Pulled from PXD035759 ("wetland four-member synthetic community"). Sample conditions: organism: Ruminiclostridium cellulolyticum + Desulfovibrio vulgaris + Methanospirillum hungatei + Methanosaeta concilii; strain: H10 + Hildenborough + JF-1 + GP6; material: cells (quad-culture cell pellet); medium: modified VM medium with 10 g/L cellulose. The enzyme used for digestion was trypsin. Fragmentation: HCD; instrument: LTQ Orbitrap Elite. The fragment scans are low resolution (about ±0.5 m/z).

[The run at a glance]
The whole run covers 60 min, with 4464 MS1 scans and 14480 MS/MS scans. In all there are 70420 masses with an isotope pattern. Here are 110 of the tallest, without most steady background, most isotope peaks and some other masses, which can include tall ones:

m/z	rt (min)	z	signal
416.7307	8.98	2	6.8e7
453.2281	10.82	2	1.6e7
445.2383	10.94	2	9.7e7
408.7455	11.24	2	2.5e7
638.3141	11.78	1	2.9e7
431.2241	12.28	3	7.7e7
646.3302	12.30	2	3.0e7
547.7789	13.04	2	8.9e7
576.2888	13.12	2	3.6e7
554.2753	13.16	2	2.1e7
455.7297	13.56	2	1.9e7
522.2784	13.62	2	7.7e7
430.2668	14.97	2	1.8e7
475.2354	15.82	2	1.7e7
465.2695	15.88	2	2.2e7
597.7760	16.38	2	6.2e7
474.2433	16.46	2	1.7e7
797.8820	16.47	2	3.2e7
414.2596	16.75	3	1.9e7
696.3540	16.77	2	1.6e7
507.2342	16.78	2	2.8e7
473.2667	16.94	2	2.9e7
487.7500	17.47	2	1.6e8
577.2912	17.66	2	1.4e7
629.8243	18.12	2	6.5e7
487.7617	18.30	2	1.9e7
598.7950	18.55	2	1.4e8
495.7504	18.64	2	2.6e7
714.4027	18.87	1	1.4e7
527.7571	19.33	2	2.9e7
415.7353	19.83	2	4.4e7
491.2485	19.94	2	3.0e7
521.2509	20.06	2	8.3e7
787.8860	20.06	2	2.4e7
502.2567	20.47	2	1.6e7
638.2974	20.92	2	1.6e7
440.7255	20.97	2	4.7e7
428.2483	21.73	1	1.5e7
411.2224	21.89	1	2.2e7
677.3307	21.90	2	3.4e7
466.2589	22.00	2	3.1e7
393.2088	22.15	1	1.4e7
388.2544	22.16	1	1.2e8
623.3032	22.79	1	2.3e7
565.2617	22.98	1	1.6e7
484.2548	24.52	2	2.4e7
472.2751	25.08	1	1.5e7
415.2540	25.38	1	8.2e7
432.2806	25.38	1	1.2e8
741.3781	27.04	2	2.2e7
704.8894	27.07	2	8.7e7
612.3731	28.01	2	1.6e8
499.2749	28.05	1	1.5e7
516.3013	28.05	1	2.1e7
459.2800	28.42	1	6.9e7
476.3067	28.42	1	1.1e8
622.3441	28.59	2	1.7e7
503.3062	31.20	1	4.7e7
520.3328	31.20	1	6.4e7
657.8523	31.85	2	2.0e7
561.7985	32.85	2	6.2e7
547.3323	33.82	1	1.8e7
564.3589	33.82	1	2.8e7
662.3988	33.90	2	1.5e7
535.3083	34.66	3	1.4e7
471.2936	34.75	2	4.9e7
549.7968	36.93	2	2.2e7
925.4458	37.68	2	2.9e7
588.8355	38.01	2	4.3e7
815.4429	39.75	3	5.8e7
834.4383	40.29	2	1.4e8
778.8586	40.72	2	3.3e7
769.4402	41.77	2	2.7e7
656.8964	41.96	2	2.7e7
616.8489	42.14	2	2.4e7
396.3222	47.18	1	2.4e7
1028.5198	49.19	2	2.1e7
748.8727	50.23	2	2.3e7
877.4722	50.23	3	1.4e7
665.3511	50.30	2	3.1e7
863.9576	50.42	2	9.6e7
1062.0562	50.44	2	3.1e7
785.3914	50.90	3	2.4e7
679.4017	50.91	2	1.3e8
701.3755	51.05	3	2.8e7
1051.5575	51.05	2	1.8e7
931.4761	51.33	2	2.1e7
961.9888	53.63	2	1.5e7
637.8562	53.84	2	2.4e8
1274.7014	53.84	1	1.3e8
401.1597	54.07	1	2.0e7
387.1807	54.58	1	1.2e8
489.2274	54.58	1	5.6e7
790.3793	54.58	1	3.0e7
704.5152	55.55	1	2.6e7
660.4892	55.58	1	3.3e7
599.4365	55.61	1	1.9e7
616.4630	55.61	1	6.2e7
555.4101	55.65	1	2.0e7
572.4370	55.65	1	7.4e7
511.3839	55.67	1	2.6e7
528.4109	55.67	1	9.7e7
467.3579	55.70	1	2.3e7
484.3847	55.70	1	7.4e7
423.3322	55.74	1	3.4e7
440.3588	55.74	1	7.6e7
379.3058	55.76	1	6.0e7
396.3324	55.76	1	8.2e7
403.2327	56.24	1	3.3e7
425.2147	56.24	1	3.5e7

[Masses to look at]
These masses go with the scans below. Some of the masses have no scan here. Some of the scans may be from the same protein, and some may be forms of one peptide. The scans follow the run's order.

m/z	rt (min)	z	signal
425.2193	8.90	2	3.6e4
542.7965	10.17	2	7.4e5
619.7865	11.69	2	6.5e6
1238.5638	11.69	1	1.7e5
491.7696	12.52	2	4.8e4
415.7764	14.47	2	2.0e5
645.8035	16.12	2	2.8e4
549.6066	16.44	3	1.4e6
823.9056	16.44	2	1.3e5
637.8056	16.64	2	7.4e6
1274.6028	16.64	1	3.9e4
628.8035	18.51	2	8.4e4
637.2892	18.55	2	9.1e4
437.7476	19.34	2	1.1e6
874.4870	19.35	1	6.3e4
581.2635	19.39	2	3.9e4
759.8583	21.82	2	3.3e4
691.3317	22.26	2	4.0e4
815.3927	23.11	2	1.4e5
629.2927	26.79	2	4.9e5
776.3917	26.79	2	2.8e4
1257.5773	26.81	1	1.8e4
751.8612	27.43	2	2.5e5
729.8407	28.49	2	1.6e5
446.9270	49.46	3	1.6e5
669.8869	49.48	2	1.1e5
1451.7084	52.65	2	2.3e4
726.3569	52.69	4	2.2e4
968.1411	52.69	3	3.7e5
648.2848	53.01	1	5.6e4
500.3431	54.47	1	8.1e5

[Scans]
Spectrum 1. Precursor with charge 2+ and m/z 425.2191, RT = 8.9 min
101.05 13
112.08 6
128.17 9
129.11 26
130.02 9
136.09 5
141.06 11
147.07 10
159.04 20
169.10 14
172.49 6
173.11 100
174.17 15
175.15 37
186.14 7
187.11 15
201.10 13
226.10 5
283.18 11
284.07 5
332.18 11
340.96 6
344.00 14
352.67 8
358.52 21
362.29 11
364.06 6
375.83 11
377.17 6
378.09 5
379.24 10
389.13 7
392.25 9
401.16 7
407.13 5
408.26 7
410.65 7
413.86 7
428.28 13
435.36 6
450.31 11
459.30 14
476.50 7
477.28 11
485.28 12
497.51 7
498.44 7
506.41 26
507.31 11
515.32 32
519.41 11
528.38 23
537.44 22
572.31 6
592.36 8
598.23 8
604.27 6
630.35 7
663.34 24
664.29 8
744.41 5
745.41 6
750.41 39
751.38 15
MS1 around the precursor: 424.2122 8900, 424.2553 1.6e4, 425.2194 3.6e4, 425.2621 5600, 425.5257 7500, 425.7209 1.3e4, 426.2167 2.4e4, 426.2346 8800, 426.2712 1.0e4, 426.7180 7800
Best hit: VSADDKSK - 0.95
Source protein: Chaperone protein DnaK (dnaK, B8I305)
Fragment ions:
| m/z | ion |
|---|---|
| 129.11 | y1-H2O |
| 147.07 | y1 |
| 159.04 | a2 |
| 169.10 | b2-H2O |
| 187.11 | b2 |
| 332.18 | y6(2+) |
| 362.29 | y3 |
| 375.83 | y7(2+) |
| 459.30 | y4-H2O |
| 477.28 | y4 |
| 592.36 | y5 |
| 598.23 | b6-H2O |
| 663.34 | y6 |
| 664.29 | y6+i |
| 750.41 | y7 |
| 751.38 | y7+i |

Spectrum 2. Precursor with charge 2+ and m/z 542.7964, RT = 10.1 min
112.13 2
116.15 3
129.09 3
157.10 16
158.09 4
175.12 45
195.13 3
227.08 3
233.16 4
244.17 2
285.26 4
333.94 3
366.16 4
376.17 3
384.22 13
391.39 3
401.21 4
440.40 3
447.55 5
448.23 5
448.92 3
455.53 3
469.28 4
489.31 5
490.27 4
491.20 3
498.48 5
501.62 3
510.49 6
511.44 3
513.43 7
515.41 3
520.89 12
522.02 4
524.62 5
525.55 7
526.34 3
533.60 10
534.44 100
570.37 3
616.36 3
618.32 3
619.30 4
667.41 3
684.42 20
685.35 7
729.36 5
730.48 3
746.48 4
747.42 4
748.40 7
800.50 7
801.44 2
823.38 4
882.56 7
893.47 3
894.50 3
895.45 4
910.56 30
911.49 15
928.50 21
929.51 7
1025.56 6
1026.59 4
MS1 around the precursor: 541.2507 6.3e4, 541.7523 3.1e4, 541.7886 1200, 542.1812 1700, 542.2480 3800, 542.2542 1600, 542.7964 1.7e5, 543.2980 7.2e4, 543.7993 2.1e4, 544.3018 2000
Best hit: RQAITNPER - 0.99
Source protein: Chaperone protein DnaK (dnaK, B8I305)
Fragment ions:
| m/z | ion |
|---|---|
| 129.09 | a1 |
| 157.10 | y1-H2O |
| 175.12 | y1 |
| 285.26 | b2 |
| 384.22 | y3-NH3 |
| 401.21 | y3 |
| 469.28 | b4 |
| 533.60 | p-H2O(2+) |
| 570.37 | b5 |
| 616.36 | y5 |
| 667.41 | b6-NH3 |
| 684.42 | b6 |
| 685.35 | b6+i |
| 729.36 | y6 |
| 730.48 | y6+i |
| 800.50 | y7 |
| 801.44 | y7+i |
| 893.47 | b8-NH3 |
| 910.56 | b8 |
| 928.50 | y8 |
| 929.51 | y8+i |

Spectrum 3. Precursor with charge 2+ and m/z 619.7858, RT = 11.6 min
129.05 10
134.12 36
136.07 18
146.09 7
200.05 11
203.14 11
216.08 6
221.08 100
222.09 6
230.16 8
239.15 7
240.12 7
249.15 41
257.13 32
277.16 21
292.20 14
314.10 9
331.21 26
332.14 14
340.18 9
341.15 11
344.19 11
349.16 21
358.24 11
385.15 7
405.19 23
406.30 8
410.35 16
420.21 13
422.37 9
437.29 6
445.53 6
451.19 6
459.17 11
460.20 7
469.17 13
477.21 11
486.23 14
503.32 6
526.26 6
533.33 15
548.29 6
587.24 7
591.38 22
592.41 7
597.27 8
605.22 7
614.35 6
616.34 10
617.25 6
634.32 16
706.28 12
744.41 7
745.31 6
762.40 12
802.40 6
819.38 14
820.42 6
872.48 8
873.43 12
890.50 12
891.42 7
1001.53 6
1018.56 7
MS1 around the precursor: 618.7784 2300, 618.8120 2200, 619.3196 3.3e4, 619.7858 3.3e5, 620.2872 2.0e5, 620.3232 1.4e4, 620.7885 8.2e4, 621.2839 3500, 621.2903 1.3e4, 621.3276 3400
Best hit: IYQQTQGAQSD - 0.99
Source protein: Chaperone protein DnaK (dnaK, B8I305)
Fragment ions:
| m/z | ion |
|---|---|
| 134.12 | y1 |
| 136.07 | Imm-Y |
| 221.08 | y2 |
| 249.15 | a2 |
| 277.16 | b2 |
| 331.21 | y3-H2O |
| 349.16 | y3 |
| 405.19 | b3 |
| 406.30 | b3+i |
| 420.21 | y4 |
| 459.17 | y5-H2O |
| 477.21 | y5 |
| 533.33 | b4 |
| 587.24 | y6-H2O |
| 605.22 | y6 |
| 616.34 | b5-H2O |
| 634.32 | b5 |
| 706.28 | y7 |
| 744.41 | b6-H2O |
| 762.40 | b6 |
| 802.40 | b7-NH3 |
| 819.38 | b7 |
| 820.42 | b7+i |
| 872.48 | b8-H2O |
| 873.43 | b8-NH3 |
| 890.50 | b8 |
| 891.42 | b8+i |
| 1001.53 | b9-NH3 |
| 1018.56 | b9 |

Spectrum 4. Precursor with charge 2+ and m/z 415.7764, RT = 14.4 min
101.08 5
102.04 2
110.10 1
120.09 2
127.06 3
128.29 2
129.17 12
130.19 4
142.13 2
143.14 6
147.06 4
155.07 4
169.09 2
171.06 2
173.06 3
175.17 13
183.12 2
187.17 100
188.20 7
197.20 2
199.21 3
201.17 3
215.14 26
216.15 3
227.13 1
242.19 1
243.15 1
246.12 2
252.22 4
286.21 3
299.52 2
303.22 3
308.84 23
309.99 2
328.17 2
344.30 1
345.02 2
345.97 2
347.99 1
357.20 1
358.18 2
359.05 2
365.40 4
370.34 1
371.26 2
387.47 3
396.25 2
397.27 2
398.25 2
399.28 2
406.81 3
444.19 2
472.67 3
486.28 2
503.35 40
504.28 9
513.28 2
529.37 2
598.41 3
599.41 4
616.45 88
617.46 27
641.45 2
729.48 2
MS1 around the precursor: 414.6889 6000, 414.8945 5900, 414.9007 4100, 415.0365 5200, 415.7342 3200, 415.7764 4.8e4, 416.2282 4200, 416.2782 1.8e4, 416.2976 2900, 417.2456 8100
Best hit: TIISIKR - 0.99
Source protein: Chaperone protein DnaK (dnaK, B8I305)
Fragment ions:
| m/z | ion |
|---|---|
| 175.17 | y1 |
| 187.17 | a2 |
| 197.20 | b2-H2O |
| 215.14 | b2 |
| 252.22 | y4(2+) |
| 286.21 | y2-NH3 |
| 303.22 | y2 |
| 308.84 | y5(2+) |
| 365.40 | y6(2+) |
| 406.81 | p-H2O(2+) |
| 486.28 | y4-NH3 |
| 503.35 | y4 |
| 504.28 | y4+i |
| 598.41 | y5-H2O |
| 599.41 | y5-NH3 |
| 616.45 | y5 |
| 617.46 | y5+i |

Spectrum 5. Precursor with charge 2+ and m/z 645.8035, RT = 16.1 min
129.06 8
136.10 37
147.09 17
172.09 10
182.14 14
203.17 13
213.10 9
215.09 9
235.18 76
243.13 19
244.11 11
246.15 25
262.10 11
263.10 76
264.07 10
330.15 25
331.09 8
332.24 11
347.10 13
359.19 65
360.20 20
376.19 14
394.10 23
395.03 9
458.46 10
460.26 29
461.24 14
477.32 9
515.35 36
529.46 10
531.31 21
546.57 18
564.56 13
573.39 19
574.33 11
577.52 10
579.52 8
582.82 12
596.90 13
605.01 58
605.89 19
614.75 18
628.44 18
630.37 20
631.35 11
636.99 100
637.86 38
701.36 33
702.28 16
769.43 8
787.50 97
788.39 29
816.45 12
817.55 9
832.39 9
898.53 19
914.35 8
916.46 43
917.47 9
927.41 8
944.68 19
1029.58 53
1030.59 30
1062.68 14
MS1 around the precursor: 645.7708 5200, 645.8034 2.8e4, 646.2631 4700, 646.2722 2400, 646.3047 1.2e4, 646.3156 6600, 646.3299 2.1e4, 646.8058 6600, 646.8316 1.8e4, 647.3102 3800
Best hit: QAM(+15.99)QDAGLTPDK - 0.99
Source protein: Chaperone protein DnaK (dnaK, B8I305)
Fragment ions:
| m/z | ion |
|---|---|
| 129.06 | y1-H2O |
| 147.09 | y1 |
| 172.09 | a2 |
| 182.14 | b2-H2O |
| 262.10 | y2 |
| 330.15 | b3-NH3 |
| 347.10 | b3 |
| 359.19 | y3 |
| 360.20 | y3+i |
| 460.26 | y4 |
| 573.39 | y5 |
| 630.37 | y6 |
| 631.35 | y6+i |
| 636.99 | p-H2O(2+) |
| 701.36 | y7 |
| 702.28 | y7+i |
| 816.45 | y8 |
| 914.35 | b9-H2O |
| 1029.58 | b10 |
| 1030.59 | b10+i |

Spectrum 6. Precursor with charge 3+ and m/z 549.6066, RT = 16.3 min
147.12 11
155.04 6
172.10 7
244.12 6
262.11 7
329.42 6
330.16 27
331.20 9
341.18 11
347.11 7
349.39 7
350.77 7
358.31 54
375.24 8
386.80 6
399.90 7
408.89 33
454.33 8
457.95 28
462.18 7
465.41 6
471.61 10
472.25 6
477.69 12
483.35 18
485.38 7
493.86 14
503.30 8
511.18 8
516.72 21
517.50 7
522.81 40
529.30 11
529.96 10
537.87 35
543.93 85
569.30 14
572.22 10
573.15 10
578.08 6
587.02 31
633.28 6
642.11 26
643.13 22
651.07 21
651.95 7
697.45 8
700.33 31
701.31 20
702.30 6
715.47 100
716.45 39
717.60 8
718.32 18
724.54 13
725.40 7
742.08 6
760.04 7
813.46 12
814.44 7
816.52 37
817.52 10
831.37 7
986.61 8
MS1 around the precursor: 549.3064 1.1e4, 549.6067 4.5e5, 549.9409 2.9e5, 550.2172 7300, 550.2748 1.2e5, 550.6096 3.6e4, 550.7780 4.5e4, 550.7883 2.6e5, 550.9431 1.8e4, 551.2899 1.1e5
Against scan 5, the neutral mass is about 356.21 Da heavier. Recurring here: scan 5's b3, y1 and y2. Moved by the same mass: scan 5's y3 to 715.47 (y6 here), y4 to 816.52 (y7 here), y6 to 986.61 (y9 here).
Best hit: QAM(+15.99)QDAGLTPDKIDK - 0.99
Source protein: Chaperone protein DnaK (dnaK, B8I305)
Fragment ions:
| m/z | ion |
|---|---|
| 147.12 | y1 |
| 172.10 | a2 |
| 244.12 | y2-H2O |
| 262.11 | y2 |
| 330.16 | b3-NH3 |
| 347.11 | b3 |
| 350.77 | b7-H2O(2+) |
| 358.31 | y6(2+) or y3-NH3 |
| 375.24 | y3 |
| 399.90 | y7-H2O(2+) |
| 408.89 | y7(2+) |
| 457.95 | b9-H2O(2+) |
| 465.41 | y8(2+) |
| 483.35 | y13(3+) |
| 493.86 | y9(2+) |
| 503.30 | y4 |
| 529.30 | y10(2+) |
| 543.93 | p-H2O(3+) |
| 572.22 | b5-H2O |
| 587.02 | y11(2+) |
| 633.28 | a6 |
| 642.11 | y12-H2O(2+) |
| 651.07 | y12(2+) |
| 697.45 | y6-H2O |
| 700.33 | b7-H2O |
| 715.47 | y6 |
| 716.45 | y6+i |
| 718.32 | b7 |
| 724.54 | y13(2+) |
| 742.08 | b14-H2O(2+) |
| 760.04 | y14(2+) |
| 813.46 | b8-H2O |
| 816.52 | y7 |
| 817.52 | y7+i |
| 831.37 | b8 |
| 986.61 | y9 |

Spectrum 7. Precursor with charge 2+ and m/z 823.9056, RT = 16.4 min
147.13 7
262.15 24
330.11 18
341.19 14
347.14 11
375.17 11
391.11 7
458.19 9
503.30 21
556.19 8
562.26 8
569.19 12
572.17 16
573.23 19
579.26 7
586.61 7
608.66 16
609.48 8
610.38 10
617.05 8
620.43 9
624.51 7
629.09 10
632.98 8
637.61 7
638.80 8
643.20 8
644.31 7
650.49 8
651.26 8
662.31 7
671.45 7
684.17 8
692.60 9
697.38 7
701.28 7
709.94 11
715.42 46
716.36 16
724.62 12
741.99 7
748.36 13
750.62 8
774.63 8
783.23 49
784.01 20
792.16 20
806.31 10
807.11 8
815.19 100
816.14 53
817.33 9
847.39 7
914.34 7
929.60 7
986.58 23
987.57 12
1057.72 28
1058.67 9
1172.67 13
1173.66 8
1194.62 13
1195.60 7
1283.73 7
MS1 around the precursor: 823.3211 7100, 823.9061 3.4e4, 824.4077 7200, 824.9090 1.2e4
Same neutral mass as scan 6, at another charge and at about the same time. Shared peaks include scan 6's b3, y1, y2, y3, y4, y6, y9 and y13(2+).
Best hit: QAM(+15.99)QDAGLTPDKIDK - 0.99
Source protein: Chaperone protein DnaK (dnaK, B8I305)
Fragment ions:
| m/z | ion |
|---|---|
| 147.13 | y1 |
| 262.15 | y2 |
| 330.11 | b3-NH3 |
| 347.14 | b3 |
| 375.17 | y3 |
| 458.19 | b4-NH3 |
| 503.30 | y4 |
| 562.26 | a5 |
| 572.17 | b5-H2O |
| 573.23 | b5-NH3 |
| 643.20 | b6-H2O |
| 697.38 | y6-H2O |
| 701.28 | b7-NH3 |
| 715.42 | y6 |
| 716.36 | y6+i |
| 724.62 | y13(2+) |
| 815.19 | p-H2O(2+) |
| 914.34 | b9-H2O |
| 929.60 | y8 |
| 986.58 | y9 |
| 987.57 | y9+i |
| 1057.72 | y10 |
| 1058.67 | y10+i |
| 1172.67 | y11 |
| 1173.66 | y11+i |
| 1283.73 | y12-NH3 |

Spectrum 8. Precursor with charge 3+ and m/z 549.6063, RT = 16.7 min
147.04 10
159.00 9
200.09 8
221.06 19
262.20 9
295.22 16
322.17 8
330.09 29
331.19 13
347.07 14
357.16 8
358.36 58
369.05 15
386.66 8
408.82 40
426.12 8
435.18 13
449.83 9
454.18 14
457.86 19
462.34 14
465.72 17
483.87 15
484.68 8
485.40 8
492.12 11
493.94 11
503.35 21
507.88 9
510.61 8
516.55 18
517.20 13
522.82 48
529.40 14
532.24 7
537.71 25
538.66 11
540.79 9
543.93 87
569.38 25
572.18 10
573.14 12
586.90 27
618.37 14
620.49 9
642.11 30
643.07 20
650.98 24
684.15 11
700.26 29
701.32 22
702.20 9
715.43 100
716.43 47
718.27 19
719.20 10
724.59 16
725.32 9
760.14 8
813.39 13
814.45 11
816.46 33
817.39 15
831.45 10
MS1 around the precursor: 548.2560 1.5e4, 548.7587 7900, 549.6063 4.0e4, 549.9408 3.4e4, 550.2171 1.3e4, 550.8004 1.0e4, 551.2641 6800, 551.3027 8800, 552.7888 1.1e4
The same neutral mass as scan 7, at another charge and at about the same time. Shared peaks include that scan's b3, y1, y2, y4, y6 and y13(2+).
Best hit: QAM(+15.99)QDAGLTPDKIDK - 0.99
Source protein: Chaperone protein DnaK (dnaK, B8I305)
Fragment ions:
| m/z | ion |
|---|---|
| 147.04 | y1 |
| 200.09 | b2 |
| 262.20 | y2 |
| 347.07 | b3 |
| 357.16 | y3-H2O |
| 358.36 | y6(2+) |
| 408.82 | y7(2+) |
| 493.94 | y9(2+) |
| 503.35 | y4 |
| 529.40 | y10(2+) |
| 543.93 | p-H2O(3+) |
| 573.14 | b5-NH3 or b11(2+) |
| 586.90 | y11(2+) |
| 618.37 | y5 |
| 650.98 | y12(2+) |
| 715.43 | y6 |
| 716.43 | y6+i |
| 718.27 | b7 |
| 719.20 | b7+i |
| 724.59 | y13(2+) |
| 760.14 | y14(2+) |
| 816.46 | y7 |
| 817.39 | y7+i |
| 831.45 | b8 |

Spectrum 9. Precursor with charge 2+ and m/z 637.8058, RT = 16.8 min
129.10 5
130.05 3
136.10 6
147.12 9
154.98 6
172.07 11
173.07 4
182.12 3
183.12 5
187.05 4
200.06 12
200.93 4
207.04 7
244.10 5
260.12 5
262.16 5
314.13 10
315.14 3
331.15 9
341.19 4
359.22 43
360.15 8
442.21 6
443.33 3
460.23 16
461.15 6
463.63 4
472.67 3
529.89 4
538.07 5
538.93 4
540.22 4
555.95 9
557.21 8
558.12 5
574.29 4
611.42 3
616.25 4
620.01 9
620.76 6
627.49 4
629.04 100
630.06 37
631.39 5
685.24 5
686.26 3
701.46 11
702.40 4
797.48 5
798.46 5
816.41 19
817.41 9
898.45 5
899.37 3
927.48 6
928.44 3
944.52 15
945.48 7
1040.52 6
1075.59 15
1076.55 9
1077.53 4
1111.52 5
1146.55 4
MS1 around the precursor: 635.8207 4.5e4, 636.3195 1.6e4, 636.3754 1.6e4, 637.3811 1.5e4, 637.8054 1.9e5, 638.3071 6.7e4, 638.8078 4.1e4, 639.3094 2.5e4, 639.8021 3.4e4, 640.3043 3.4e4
Against scan 5, the neutral mass is about 16.00 Da lighter. Recurring here: scan 5's y1, y2, y3, y4, y7 and y8. Shifted by that mass: that scan's b3 to 331.15.
Best hit: QAMQDAGLTPDK - 0.99
Source protein: Chaperone protein DnaK (dnaK, B8I305)
Fragment ions:
| m/z | ion |
|---|---|
| 129.10 | y1-H2O |
| 147.12 | y1 |
| 172.07 | a2 |
| 182.12 | b2-H2O |
| 183.12 | b2-NH3 |
| 200.06 | b2 |
| 244.10 | y2-H2O |
| 262.16 | y2 |
| 314.13 | b3-NH3 |
| 331.15 | b3 |
| 341.19 | y3-H2O |
| 359.22 | y3 |
| 360.15 | y3+i |
| 460.23 | y4 |
| 461.15 | y4+i |
| 557.21 | b5-NH3 |
| 574.29 | b5 |
| 629.04 | p-H2O(2+) |
| 685.24 | b7-NH3 |
| 686.26 | b7-NH3+i |
| 701.46 | y7 |
| 816.41 | y8 |
| 817.41 | y8+i |
| 898.45 | b9-H2O |
| 927.48 | y9-NH3 |
| 928.44 | y9-NH3+i |
| 944.52 | y9 |
| 945.48 | y9+i |
| 1075.59 | y10 |
| 1076.55 | y10+i |
| 1111.52 | b11-NH3 |
| 1146.55 | y11 |

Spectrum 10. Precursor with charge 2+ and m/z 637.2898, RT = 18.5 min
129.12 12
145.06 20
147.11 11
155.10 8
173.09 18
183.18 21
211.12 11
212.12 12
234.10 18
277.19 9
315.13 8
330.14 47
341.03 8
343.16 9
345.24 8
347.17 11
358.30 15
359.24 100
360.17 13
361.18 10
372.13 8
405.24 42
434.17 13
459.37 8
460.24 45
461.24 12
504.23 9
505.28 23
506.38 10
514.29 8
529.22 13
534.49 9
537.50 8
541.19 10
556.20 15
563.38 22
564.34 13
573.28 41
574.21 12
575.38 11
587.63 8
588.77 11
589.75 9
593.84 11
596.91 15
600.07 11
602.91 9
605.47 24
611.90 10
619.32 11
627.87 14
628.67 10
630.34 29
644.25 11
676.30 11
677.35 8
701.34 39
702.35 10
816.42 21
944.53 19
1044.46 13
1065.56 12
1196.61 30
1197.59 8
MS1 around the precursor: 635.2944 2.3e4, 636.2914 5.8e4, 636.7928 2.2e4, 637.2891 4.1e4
Compared with scan 5, this peptide measures about 17.03 Da lighter. Shared peaks include that scan's y1, y3, y4, y6, y7 and y8. Shifted by that mass: that scan's b3 to 330.14.
Best hit: (-17.03)-QAM(+15.99)QDAGLTPDK - 0.99
Source protein: Chaperone protein DnaK (dnaK, B8I305)
Fragment ions:
| m/z | ion |
|---|---|
| 129.12 | y1-H2O |
| 147.11 | y1 |
| 155.10 | a2 |
| 183.18 | b2 |
| 330.14 | b3 |
| 359.24 | y3 |
| 360.17 | y3+i |
| 460.24 | y4 |
| 461.24 | y4+i |
| 537.50 | y10-H2O(2+) |
| 556.20 | b5-NH3 |
| 573.28 | y5 or b5 |
| 630.34 | y6 |
| 644.25 | b6 |
| 701.34 | y7 |
| 702.35 | y7+i |
| 816.42 | y8 |
| 944.53 | y9 |

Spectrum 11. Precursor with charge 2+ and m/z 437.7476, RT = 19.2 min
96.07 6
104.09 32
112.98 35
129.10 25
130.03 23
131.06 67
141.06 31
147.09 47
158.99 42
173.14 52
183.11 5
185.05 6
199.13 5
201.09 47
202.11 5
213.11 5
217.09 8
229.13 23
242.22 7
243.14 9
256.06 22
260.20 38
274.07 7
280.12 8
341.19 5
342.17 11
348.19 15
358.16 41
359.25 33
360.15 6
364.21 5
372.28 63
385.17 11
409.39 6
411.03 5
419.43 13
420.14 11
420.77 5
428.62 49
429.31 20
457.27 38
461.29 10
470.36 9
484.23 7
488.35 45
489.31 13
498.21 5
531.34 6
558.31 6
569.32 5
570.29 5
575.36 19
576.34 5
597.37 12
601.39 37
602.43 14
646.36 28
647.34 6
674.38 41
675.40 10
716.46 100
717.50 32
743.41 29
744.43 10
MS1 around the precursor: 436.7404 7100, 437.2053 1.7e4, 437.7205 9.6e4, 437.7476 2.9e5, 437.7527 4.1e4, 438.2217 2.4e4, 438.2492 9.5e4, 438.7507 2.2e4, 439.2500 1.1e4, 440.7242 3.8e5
Best hit: GTDIEVIK - 0.99
Source protein: Chaperone protein DnaK (dnaK, B8I305)
Fragment ions:
| m/z | ion |
|---|---|
| 129.10 | y1-H2O |
| 131.06 | a2 |
| 141.06 | b2-H2O |
| 147.09 | y1 |
| 158.99 | b2 |
| 242.22 | y2-H2O |
| 243.14 | y2-NH3 |
| 256.06 | b3-H2O |
| 260.20 | y2 |
| 274.07 | b3 |
| 341.19 | y3-H2O |
| 342.17 | y3-NH3 |
| 409.39 | y7(2+) |
| 428.62 | p-H2O(2+) |
| 470.36 | y4-H2O |
| 488.35 | y4 |
| 489.31 | y4+i |
| 498.21 | b5-H2O |
| 597.37 | b6-H2O |
| 601.39 | y5 |
| 602.43 | y5+i |
| 716.46 | y6 |
| 717.50 | y6+i |

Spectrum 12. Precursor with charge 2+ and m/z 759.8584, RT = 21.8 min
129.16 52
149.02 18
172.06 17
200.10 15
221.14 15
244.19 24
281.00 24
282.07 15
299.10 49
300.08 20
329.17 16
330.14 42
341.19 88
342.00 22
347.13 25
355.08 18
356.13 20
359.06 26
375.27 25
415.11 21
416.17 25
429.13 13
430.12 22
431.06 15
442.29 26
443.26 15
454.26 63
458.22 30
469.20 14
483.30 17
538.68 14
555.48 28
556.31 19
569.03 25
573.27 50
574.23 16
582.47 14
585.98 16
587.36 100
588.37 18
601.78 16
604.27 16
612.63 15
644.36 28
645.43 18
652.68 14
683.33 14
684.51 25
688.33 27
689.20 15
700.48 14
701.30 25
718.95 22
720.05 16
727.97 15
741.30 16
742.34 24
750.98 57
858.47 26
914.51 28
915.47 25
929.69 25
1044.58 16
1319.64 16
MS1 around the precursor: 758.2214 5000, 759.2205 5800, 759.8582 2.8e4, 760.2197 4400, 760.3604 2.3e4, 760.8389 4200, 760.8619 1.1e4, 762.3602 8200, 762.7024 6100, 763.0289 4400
Against scan 7, the neutral mass is about 128.09 Da lighter. Shared peaks include that scan's b3. Shifted by that mass: scan 7's y4 to 375.27 (y3 here), y6 to 587.36 (y5 here), y9 to 858.47 (y8 here), y11 to 1044.58 (y10 here).
Best hit: QAM(+15.99)QDAGLTPDKID - 0.99
Source protein: Chaperone protein DnaK (dnaK, B8I305)
Fragment ions:
| m/z | ion |
|---|---|
| 172.06 | a2 |
| 200.10 | b2 |
| 329.17 | b3-H2O |
| 330.14 | b3-NH3 |
| 347.13 | b3 |
| 375.27 | y3 |
| 458.22 | b4-NH3 |
| 573.27 | b5-NH3 |
| 574.23 | b5-NH3+i |
| 587.36 | y5 |
| 588.37 | y5+i |
| 688.33 | y6 |
| 689.20 | y6+i |
| 701.30 | b7-NH3 |
| 750.98 | p-H2O(2+) |
| 858.47 | y8 |
| 914.51 | b9-H2O |
| 1044.58 | y10 |
| 1319.64 | y12 |

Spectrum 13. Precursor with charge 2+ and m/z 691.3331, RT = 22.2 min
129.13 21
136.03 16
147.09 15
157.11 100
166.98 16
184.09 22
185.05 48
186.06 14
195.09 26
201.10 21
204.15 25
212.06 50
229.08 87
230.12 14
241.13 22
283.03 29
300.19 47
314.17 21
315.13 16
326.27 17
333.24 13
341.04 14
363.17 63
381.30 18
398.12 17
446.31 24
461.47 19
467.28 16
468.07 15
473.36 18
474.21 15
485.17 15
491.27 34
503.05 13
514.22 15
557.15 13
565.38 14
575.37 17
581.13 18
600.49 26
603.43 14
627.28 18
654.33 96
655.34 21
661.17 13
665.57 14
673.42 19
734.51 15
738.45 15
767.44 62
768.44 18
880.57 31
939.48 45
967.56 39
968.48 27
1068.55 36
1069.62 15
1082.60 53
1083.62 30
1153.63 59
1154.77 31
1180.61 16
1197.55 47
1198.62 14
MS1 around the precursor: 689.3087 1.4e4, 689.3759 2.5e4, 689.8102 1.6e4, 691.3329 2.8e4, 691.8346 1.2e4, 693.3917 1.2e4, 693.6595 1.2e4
Best hit: NNADSLIYQSEK - 0.99
Source protein: Chaperone protein DnaK (dnaK, B8I305)
Fragment ions:
| m/z | ion |
|---|---|
| 129.13 | y1-H2O |
| 136.03 | Imm-Y |
| 147.09 | y1 |
| 201.10 | a2 |
| 212.06 | b2-NH3 |
| 229.08 | b2 |
| 300.19 | b3 |
| 363.17 | y3 |
| 398.12 | b4-NH3 |
| 485.17 | b5-NH3 |
| 491.27 | y4 |
| 654.33 | y5 |
| 655.34 | y5+i |
| 767.44 | y6 |
| 768.44 | y6+i |
| 880.57 | y7 |
| 967.56 | y8 |
| 968.48 | y8+i |
| 1082.60 | y9 |
| 1083.62 | y9+i |
| 1153.63 | y10 |
| 1154.77 | y10+i |

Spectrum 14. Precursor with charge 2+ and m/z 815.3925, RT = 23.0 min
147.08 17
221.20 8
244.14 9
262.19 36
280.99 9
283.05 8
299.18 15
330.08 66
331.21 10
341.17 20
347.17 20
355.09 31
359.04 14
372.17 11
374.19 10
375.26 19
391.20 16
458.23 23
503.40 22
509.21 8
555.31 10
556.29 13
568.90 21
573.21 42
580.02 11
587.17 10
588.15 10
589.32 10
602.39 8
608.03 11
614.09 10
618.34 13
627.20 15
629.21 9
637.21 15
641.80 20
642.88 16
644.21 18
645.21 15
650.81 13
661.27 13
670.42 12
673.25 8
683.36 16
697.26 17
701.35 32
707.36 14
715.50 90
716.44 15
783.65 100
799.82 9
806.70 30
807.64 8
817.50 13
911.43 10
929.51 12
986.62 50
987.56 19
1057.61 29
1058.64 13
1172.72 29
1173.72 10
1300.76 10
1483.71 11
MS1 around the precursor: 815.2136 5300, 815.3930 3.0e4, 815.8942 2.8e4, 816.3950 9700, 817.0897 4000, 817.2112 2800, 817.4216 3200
Relative to scan 7, this peptide measures about 17.03 Da lighter. The peaks in common include scan 7's y2, y3, y4, y6, y8, y9, y10 and y11. Shifted by that mass: that scan's b3 to 330.08.
Best hit: (-17.03)-QAM(+15.99)QDAGLTPDKIDK - 0.99
Source protein: Chaperone protein DnaK (dnaK, B8I305)
Fragment ions:
| m/z | ion |
|---|---|
| 147.08 | y1 |
| 244.14 | y2-H2O |
| 262.19 | y2 |
| 330.08 | b3 |
| 375.26 | y3 |
| 458.23 | b4 |
| 503.40 | y4 |
| 555.31 | b5-H2O |
| 556.29 | b5-NH3 |
| 573.21 | b5 |
| 618.34 | y5 |
| 627.20 | b6-NH3 |
| 644.21 | b6 |
| 650.81 | y12(2+) |
| 673.25 | a7 |
| 683.36 | b7-H2O |
| 701.35 | b7 |
| 715.50 | y6 |
| 716.44 | y6+i |
| 806.70 | p-H2O(2+) |
| 929.51 | y8 |
| 986.62 | y9 |
| 987.56 | y9+i |
| 1057.61 | y10 |
| 1058.64 | y10+i |
| 1172.72 | y11 |
| 1173.72 | y11+i |
| 1300.76 | y12 |
| 1483.71 | b14 |

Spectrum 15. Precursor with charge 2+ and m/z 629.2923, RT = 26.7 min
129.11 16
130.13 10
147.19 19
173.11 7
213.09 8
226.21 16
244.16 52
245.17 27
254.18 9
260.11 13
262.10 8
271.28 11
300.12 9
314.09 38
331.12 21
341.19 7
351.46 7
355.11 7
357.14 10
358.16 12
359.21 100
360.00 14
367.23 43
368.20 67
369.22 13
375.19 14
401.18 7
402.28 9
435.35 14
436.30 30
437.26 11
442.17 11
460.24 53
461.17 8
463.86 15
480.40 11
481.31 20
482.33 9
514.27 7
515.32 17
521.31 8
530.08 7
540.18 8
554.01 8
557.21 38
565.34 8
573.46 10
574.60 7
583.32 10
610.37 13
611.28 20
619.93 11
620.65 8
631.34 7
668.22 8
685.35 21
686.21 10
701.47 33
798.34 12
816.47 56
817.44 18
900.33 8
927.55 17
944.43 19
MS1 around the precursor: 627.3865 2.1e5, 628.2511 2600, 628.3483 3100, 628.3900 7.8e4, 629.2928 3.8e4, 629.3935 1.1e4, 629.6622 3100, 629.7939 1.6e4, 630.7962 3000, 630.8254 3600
Relative to scan 10, the neutral mass is about 16.00 Da lighter. Shared peaks include that scan's y1, y3, y4, y7, y8 and y9. Moved by the same mass: scan 10's b3 to 314.09.
Best hit: (-17.03)-QAMQDAGLTPDK - 0.99
Source protein: Chaperone protein DnaK (dnaK, B8I305)
Fragment ions:
| m/z | ion |
|---|---|
| 129.11 | y1-H2O |
| 147.19 | y1 |
| 244.16 | y2-H2O |
| 262.10 | y2 |
| 314.09 | b3 |
| 341.19 | y3-H2O |
| 351.46 | y7(2+) |
| 359.21 | y3 |
| 442.17 | b4 |
| 460.24 | y4 |
| 461.17 | y4+i |
| 540.18 | b5-NH3 |
| 557.21 | b5 |
| 573.46 | y5 |
| 611.28 | b6-NH3 |
| 668.22 | b7-NH3 |
| 685.35 | b7 |
| 686.21 | b7+i |
| 701.47 | y7 |
| 798.34 | b8 |
| 816.47 | y8 |
| 817.44 | y8+i |
| 944.43 | y9 |

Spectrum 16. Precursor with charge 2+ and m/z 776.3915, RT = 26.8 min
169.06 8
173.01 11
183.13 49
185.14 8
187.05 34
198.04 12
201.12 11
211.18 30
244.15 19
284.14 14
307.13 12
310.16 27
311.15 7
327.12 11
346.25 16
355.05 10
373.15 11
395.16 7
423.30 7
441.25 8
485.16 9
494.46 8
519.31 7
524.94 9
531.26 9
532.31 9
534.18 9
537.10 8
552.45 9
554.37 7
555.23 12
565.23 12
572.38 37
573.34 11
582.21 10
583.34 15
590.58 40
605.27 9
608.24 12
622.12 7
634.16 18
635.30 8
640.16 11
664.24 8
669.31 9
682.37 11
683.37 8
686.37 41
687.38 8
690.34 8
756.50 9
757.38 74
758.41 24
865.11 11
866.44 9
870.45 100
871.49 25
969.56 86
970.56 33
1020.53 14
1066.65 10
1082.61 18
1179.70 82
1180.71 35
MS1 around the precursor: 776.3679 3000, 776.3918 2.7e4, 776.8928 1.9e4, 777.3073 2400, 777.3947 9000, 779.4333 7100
Best hit: EGGEPIVIANPEGNR - 0.99
Source protein: Chaperone protein DnaK (dnaK, B8I305)
Fragment ions:
| m/z | ion |
|---|---|
| 169.06 | b2-H2O |
| 187.05 | b2 |
| 244.15 | b3 |
| 346.25 | y3 |
| 373.15 | b4 |
| 554.37 | y5-H2O |
| 555.23 | a6 or y5-NH3 |
| 565.23 | b6-H2O |
| 572.38 | y5 |
| 573.34 | y5+i |
| 583.34 | b6 |
| 590.58 | y11(2+) |
| 664.24 | b7-H2O |
| 669.31 | y6-NH3 |
| 682.37 | b7 |
| 686.37 | y6 |
| 687.38 | y6+i |
| 757.38 | y7 |
| 758.41 | y7+i |
| 866.44 | b9 |
| 870.45 | y8 |
| 871.49 | y8+i |
| 969.56 | y9 |
| 970.56 | y9+i |
| 1082.61 | y10 |
| 1179.70 | y11 |
| 1180.71 | y11+i |

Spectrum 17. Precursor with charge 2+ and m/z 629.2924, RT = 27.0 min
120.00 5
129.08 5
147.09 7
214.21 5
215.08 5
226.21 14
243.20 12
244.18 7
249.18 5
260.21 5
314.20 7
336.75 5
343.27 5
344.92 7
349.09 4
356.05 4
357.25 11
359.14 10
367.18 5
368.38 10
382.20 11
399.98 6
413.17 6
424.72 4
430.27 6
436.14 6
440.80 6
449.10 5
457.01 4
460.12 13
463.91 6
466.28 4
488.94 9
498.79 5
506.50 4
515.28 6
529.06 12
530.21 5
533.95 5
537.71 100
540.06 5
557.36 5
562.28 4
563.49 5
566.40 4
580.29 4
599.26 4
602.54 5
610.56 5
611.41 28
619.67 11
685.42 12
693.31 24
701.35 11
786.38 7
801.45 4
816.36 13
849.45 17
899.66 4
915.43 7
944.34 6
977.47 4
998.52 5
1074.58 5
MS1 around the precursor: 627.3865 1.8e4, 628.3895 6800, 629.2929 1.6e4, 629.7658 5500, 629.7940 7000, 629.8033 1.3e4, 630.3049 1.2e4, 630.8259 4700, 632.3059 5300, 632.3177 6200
Same precursor as scan 15 and at about the same time. Shared peaks include scan 15's b5, b7, y1, y3, y4, y7, y8 and y9.
Best hit: (-17.03)-QAMQDAGLTPDK - 0.95
Source protein: Chaperone protein DnaK (dnaK, B8I305)
Fragment ions:
| m/z | ion |
|---|---|
| 129.08 | y1-H2O |
| 147.09 | y1 |
| 314.20 | b3 |
| 359.14 | y3 |
| 460.12 | y4 |
| 529.06 | a5 |
| 540.06 | b5-NH3 |
| 557.36 | b5 |
| 685.42 | b7 |
| 701.35 | y7 |
| 816.36 | y8 |
| 944.34 | y9 |

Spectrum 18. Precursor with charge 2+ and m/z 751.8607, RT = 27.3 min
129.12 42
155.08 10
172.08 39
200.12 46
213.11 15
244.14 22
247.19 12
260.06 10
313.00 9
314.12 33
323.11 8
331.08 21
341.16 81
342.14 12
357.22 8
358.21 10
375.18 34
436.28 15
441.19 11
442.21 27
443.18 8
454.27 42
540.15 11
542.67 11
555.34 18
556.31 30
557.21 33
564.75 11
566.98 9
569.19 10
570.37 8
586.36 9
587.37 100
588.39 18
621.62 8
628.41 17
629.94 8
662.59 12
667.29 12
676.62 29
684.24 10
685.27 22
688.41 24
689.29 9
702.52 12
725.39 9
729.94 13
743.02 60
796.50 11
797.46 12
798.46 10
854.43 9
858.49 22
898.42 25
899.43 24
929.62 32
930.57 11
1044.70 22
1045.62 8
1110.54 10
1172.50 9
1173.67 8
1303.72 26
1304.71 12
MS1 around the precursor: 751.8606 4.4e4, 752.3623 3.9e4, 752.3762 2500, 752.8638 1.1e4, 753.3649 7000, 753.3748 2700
Compared with scan 12, this peptide measures about 16.00 Da lighter. Shared peaks include scan 12's b2, y3, y5, y6, y8 and y10. Shifted by that mass: scan 12's b3 to 331.08, y12 to 1303.72.
Best hit: QAMQDAGLTPDKID - 0.99
Source protein: Chaperone protein DnaK (dnaK, B8I305)
Fragment ions:
| m/z | ion |
|---|---|
| 172.08 | a2 |
| 200.12 | b2 |
| 247.19 | y2 |
| 314.12 | b3-NH3 |
| 331.08 | b3 |
| 357.22 | y3-H2O |
| 358.21 | y3-NH3 |
| 375.18 | y3 |
| 441.19 | b4-H2O |
| 442.21 | b4-NH3 |
| 443.18 | b4-NH3+i |
| 556.31 | b5-H2O |
| 557.21 | b5-NH3 |
| 587.37 | y5 |
| 588.39 | y5+i |
| 684.24 | b7-H2O |
| 685.27 | b7-NH3 |
| 688.41 | y6 |
| 689.29 | y6+i |
| 743.02 | p-H2O(2+) |
| 797.46 | b8-H2O |
| 858.49 | y8 |
| 898.42 | b9-H2O |
| 929.62 | y9 |
| 930.57 | y9+i |
| 1044.70 | y10 |
| 1045.62 | y10+i |
| 1110.54 | b11-H2O |
| 1172.50 | y11 |
| 1173.67 | y11+i |
| 1303.72 | y12 |
| 1304.71 | y12+i |

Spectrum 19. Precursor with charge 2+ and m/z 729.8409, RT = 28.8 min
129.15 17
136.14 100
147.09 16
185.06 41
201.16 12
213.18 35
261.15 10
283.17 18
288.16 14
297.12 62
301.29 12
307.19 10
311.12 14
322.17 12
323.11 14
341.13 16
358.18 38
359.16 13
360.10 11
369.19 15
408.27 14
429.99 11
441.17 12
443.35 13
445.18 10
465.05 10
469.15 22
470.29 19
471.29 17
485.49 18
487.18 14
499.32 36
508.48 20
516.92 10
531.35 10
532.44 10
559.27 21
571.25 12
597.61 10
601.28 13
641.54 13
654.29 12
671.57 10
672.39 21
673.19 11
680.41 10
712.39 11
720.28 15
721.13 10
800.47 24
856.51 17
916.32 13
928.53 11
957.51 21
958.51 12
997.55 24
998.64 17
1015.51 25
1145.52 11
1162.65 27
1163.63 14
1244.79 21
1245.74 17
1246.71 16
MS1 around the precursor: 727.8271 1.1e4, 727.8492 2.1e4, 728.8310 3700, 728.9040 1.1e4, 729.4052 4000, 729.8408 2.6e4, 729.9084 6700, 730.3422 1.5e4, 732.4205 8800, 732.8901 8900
Best hit: KATEELQQSFYD - 0.99
Source protein: Chaperone protein DnaK (dnaK, B8I305)
Fragment ions:
| m/z | ion |
|---|---|
| 136.14 | Imm-Y |
| 283.17 | b3-H2O |
| 297.12 | y2 |
| 301.29 | b3 |
| 499.32 | b9-H2O(2+) |
| 531.35 | a5 or y4 |
| 559.27 | b5 |
| 654.29 | b6-H2O or b11-H2O(2+) |
| 672.39 | b6 |
| 673.19 | b6+i |
| 800.47 | b7 |
| 928.53 | b8 |
| 997.55 | b9-H2O |
| 998.64 | b9-H2O+i |
| 1015.51 | b9 |
| 1145.52 | b10-NH3 |
| 1162.65 | b10 |
| 1163.63 | b10+i |

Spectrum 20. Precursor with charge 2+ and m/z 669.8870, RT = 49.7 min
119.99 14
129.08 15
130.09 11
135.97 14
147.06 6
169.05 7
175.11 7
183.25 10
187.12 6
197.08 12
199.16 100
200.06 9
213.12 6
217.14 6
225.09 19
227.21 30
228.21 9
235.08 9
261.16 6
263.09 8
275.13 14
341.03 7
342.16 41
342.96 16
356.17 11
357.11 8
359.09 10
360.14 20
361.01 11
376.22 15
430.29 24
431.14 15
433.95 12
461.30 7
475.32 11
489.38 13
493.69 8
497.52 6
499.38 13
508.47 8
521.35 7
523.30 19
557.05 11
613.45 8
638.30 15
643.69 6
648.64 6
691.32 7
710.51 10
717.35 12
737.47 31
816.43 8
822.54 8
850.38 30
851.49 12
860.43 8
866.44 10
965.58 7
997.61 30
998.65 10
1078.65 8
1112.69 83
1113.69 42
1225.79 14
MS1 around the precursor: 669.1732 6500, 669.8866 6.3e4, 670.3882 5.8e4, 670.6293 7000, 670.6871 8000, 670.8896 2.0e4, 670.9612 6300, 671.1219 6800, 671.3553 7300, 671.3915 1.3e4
Best hit: IIDFLVDTFKK - 0.98
Source protein: Chaperone protein DnaK (dnaK, B8I305)
Fragment ions:
| m/z | ion |
|---|---|
| 119.99 | Imm-F |
| 129.08 | y1-H2O |
| 147.06 | y1 |
| 199.16 | a2 |
| 227.21 | b2 |
| 275.13 | y2 |
| 342.16 | b3 |
| 461.30 | a4 |
| 489.38 | b4 |
| 499.38 | y8(2+) |
| 523.30 | y4 |
| 557.05 | y9(2+) |
| 613.45 | y10(2+) |
| 638.30 | y5 |
| 737.47 | y6 |
| 816.43 | b7 |
| 850.38 | y7 |
| 851.49 | y7+i |
| 997.61 | y8 |
| 998.65 | y8+i |
| 1112.69 | y9 |
| 1113.69 | y9+i |
| 1225.79 | y10 |

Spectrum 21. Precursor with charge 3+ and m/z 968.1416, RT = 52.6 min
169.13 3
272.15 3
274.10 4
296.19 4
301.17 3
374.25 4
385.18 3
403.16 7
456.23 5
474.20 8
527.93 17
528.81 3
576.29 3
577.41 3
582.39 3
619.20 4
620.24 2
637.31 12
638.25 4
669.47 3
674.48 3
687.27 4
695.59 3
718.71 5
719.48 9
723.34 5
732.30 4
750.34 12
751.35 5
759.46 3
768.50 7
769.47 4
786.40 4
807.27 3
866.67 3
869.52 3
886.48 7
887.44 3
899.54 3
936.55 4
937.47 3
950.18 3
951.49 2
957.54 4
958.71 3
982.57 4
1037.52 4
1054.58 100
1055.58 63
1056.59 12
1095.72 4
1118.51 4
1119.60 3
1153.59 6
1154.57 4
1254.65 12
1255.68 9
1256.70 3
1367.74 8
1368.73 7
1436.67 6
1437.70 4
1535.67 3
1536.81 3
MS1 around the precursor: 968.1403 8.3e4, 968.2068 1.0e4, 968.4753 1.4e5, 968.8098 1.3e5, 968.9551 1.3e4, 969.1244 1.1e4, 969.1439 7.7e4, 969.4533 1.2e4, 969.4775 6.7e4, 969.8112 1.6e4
Best hit: SDAEAYLGETVTQAVITVPAYFSDAQR - 0.99
Source protein: Chaperone protein DnaK (dnaK, B8I305)
Fragment ions:
| m/z | ion |
|---|---|
| 274.10 | b3 |
| 374.25 | y3 |
| 385.18 | b4-H2O |
| 403.16 | b4 |
| 456.23 | b5-H2O |
| 474.20 | b5 |
| 527.93 | y9(2+) |
| 576.29 | y5 |
| 637.31 | b6 |
| 638.25 | b6+i |
| 674.48 | b13-H2O(2+) |
| 723.34 | y6 |
| 732.30 | b7-H2O |
| 750.34 | b7 |
| 751.35 | b7+i |
| 759.46 | b15-H2O(2+) |
| 768.50 | b15(2+) |
| 807.27 | b8 |
| 886.48 | y7 |
| 887.44 | y7+i |
| 936.55 | b9 |
| 937.47 | b9+i |
| 957.54 | y8 |
| 958.71 | y8+i |
| 1054.58 | y9 |
| 1055.58 | y9+i |
| 1118.51 | b11-H2O |
| 1119.60 | b11-H2O+i |
| 1153.59 | y10 |
| 1154.57 | y10+i |
| 1254.65 | y11 |
| 1255.68 | y11+i |
| 1367.74 | y12 |
| 1368.73 | y12+i |
| 1436.67 | b14 |
| 1437.70 | b14+i |
| 1535.67 | b15 |
| 1536.81 | b15+i |

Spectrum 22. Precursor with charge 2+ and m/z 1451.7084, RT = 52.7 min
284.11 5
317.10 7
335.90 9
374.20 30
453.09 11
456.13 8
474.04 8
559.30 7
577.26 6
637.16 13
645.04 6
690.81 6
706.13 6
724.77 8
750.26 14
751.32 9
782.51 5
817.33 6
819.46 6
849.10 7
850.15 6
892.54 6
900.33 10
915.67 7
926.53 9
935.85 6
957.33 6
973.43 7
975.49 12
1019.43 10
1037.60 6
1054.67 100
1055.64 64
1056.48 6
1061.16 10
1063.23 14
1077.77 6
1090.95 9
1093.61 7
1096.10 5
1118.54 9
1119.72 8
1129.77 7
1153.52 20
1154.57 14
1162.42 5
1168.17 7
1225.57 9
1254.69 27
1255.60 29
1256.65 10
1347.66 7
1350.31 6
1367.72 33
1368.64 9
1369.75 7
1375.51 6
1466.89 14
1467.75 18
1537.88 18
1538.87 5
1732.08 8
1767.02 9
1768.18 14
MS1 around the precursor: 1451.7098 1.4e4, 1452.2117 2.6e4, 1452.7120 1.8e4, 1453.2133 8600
The same neutral mass as scan 21, at another charge and at about the same time. Shared peaks include that scan's b6, b7, y3, y8, y9, y10, y11 and y12.
Best hit: SDAEAYLGETVTQAVITVPAYFSDAQR - 0.99
Source protein: Chaperone protein DnaK (dnaK, B8I305)
Fragment ions:
| m/z | ion |
|---|---|
| 374.20 | y3 |
| 456.13 | b5-H2O |
| 474.04 | b5 |
| 559.30 | y5-NH3 |
| 637.16 | b6 |
| 750.26 | b7 |
| 957.33 | y8 |
| 1019.43 | b10-H2O |
| 1054.67 | y9 |
| 1055.64 | y9+i |
| 1118.54 | b11-H2O |
| 1119.72 | b11-H2O+i |
| 1153.52 | y10 |
| 1154.57 | y10+i |
| 1254.69 | y11 |
| 1347.66 | b13-H2O |
| 1367.72 | y12 |
| 1368.64 | y12+i |
| 1466.89 | y13 |
| 1537.88 | y14 |
| 1538.87 | y14+i |
| 1732.08 | b17-H2O |
| 1767.02 | y16 |

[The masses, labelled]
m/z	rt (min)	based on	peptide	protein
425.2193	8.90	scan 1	VSADDKSK	dnaK
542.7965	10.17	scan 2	RQAITNPER	dnaK
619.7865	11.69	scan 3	IYQQTQGAQSD	dnaK
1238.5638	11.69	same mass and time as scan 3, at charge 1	IYQQTQGAQSD	dnaK
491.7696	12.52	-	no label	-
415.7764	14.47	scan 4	TIISIKR	dnaK
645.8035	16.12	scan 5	QAM(+15.99)QDAGLTPDK	dnaK
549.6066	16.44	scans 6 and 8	QAM(+15.99)QDAGLTPDKIDK	dnaK
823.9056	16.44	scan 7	QAM(+15.99)QDAGLTPDKIDK	dnaK
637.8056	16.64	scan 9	QAMQDAGLTPDK	dnaK
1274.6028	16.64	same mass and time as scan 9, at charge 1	QAMQDAGLTPDK	dnaK
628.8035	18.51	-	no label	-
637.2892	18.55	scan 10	(-17.03)-QAM(+15.99)QDAGLTPDK	dnaK
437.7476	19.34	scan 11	GTDIEVIK	dnaK
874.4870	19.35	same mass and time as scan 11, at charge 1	GTDIEVIK	dnaK
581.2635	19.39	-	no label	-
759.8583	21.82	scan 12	QAM(+15.99)QDAGLTPDKID	dnaK
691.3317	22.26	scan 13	NNADSLIYQSEK	dnaK
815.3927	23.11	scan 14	(-17.03)-QAM(+15.99)QDAGLTPDKIDK	dnaK
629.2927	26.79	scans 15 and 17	(-17.03)-QAMQDAGLTPDK	dnaK
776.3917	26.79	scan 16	EGGEPIVIANPEGNR	dnaK
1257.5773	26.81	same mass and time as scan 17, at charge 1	(-17.03)-QAMQDAGLTPDK	dnaK
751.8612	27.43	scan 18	QAMQDAGLTPDKID	dnaK
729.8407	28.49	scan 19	KATEELQQSFYD	dnaK
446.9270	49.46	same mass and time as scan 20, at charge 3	IIDFLVDTFKK	dnaK
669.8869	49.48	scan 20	IIDFLVDTFKK	dnaK
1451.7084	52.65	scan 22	SDAEAYLGETVTQAVITVPAYFSDAQR	dnaK
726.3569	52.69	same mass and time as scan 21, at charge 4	SDAEAYLGETVTQAVITVPAYFSDAQR	dnaK
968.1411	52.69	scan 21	SDAEAYLGETVTQAVITVPAYFSDAQR	dnaK
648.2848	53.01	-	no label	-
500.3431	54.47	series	likely a PEG-type polymer or detergent, one of a series with steps of C2H4O	-

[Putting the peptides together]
- Scans 1, 2, 3, 4, 5, 6, 7, 8, 9, 10, 11, 12, 13, 14, 15, 16, 17, 18, 19, 20, 21 and 22: 13 peptides of Chaperone protein DnaK (dnaK, B8I305). These scans cover residues 20-34, 56-71, 101-127, 207-217, 293-307, 508-519, 528-535, 549-568 and 573-583 of its 616 residues.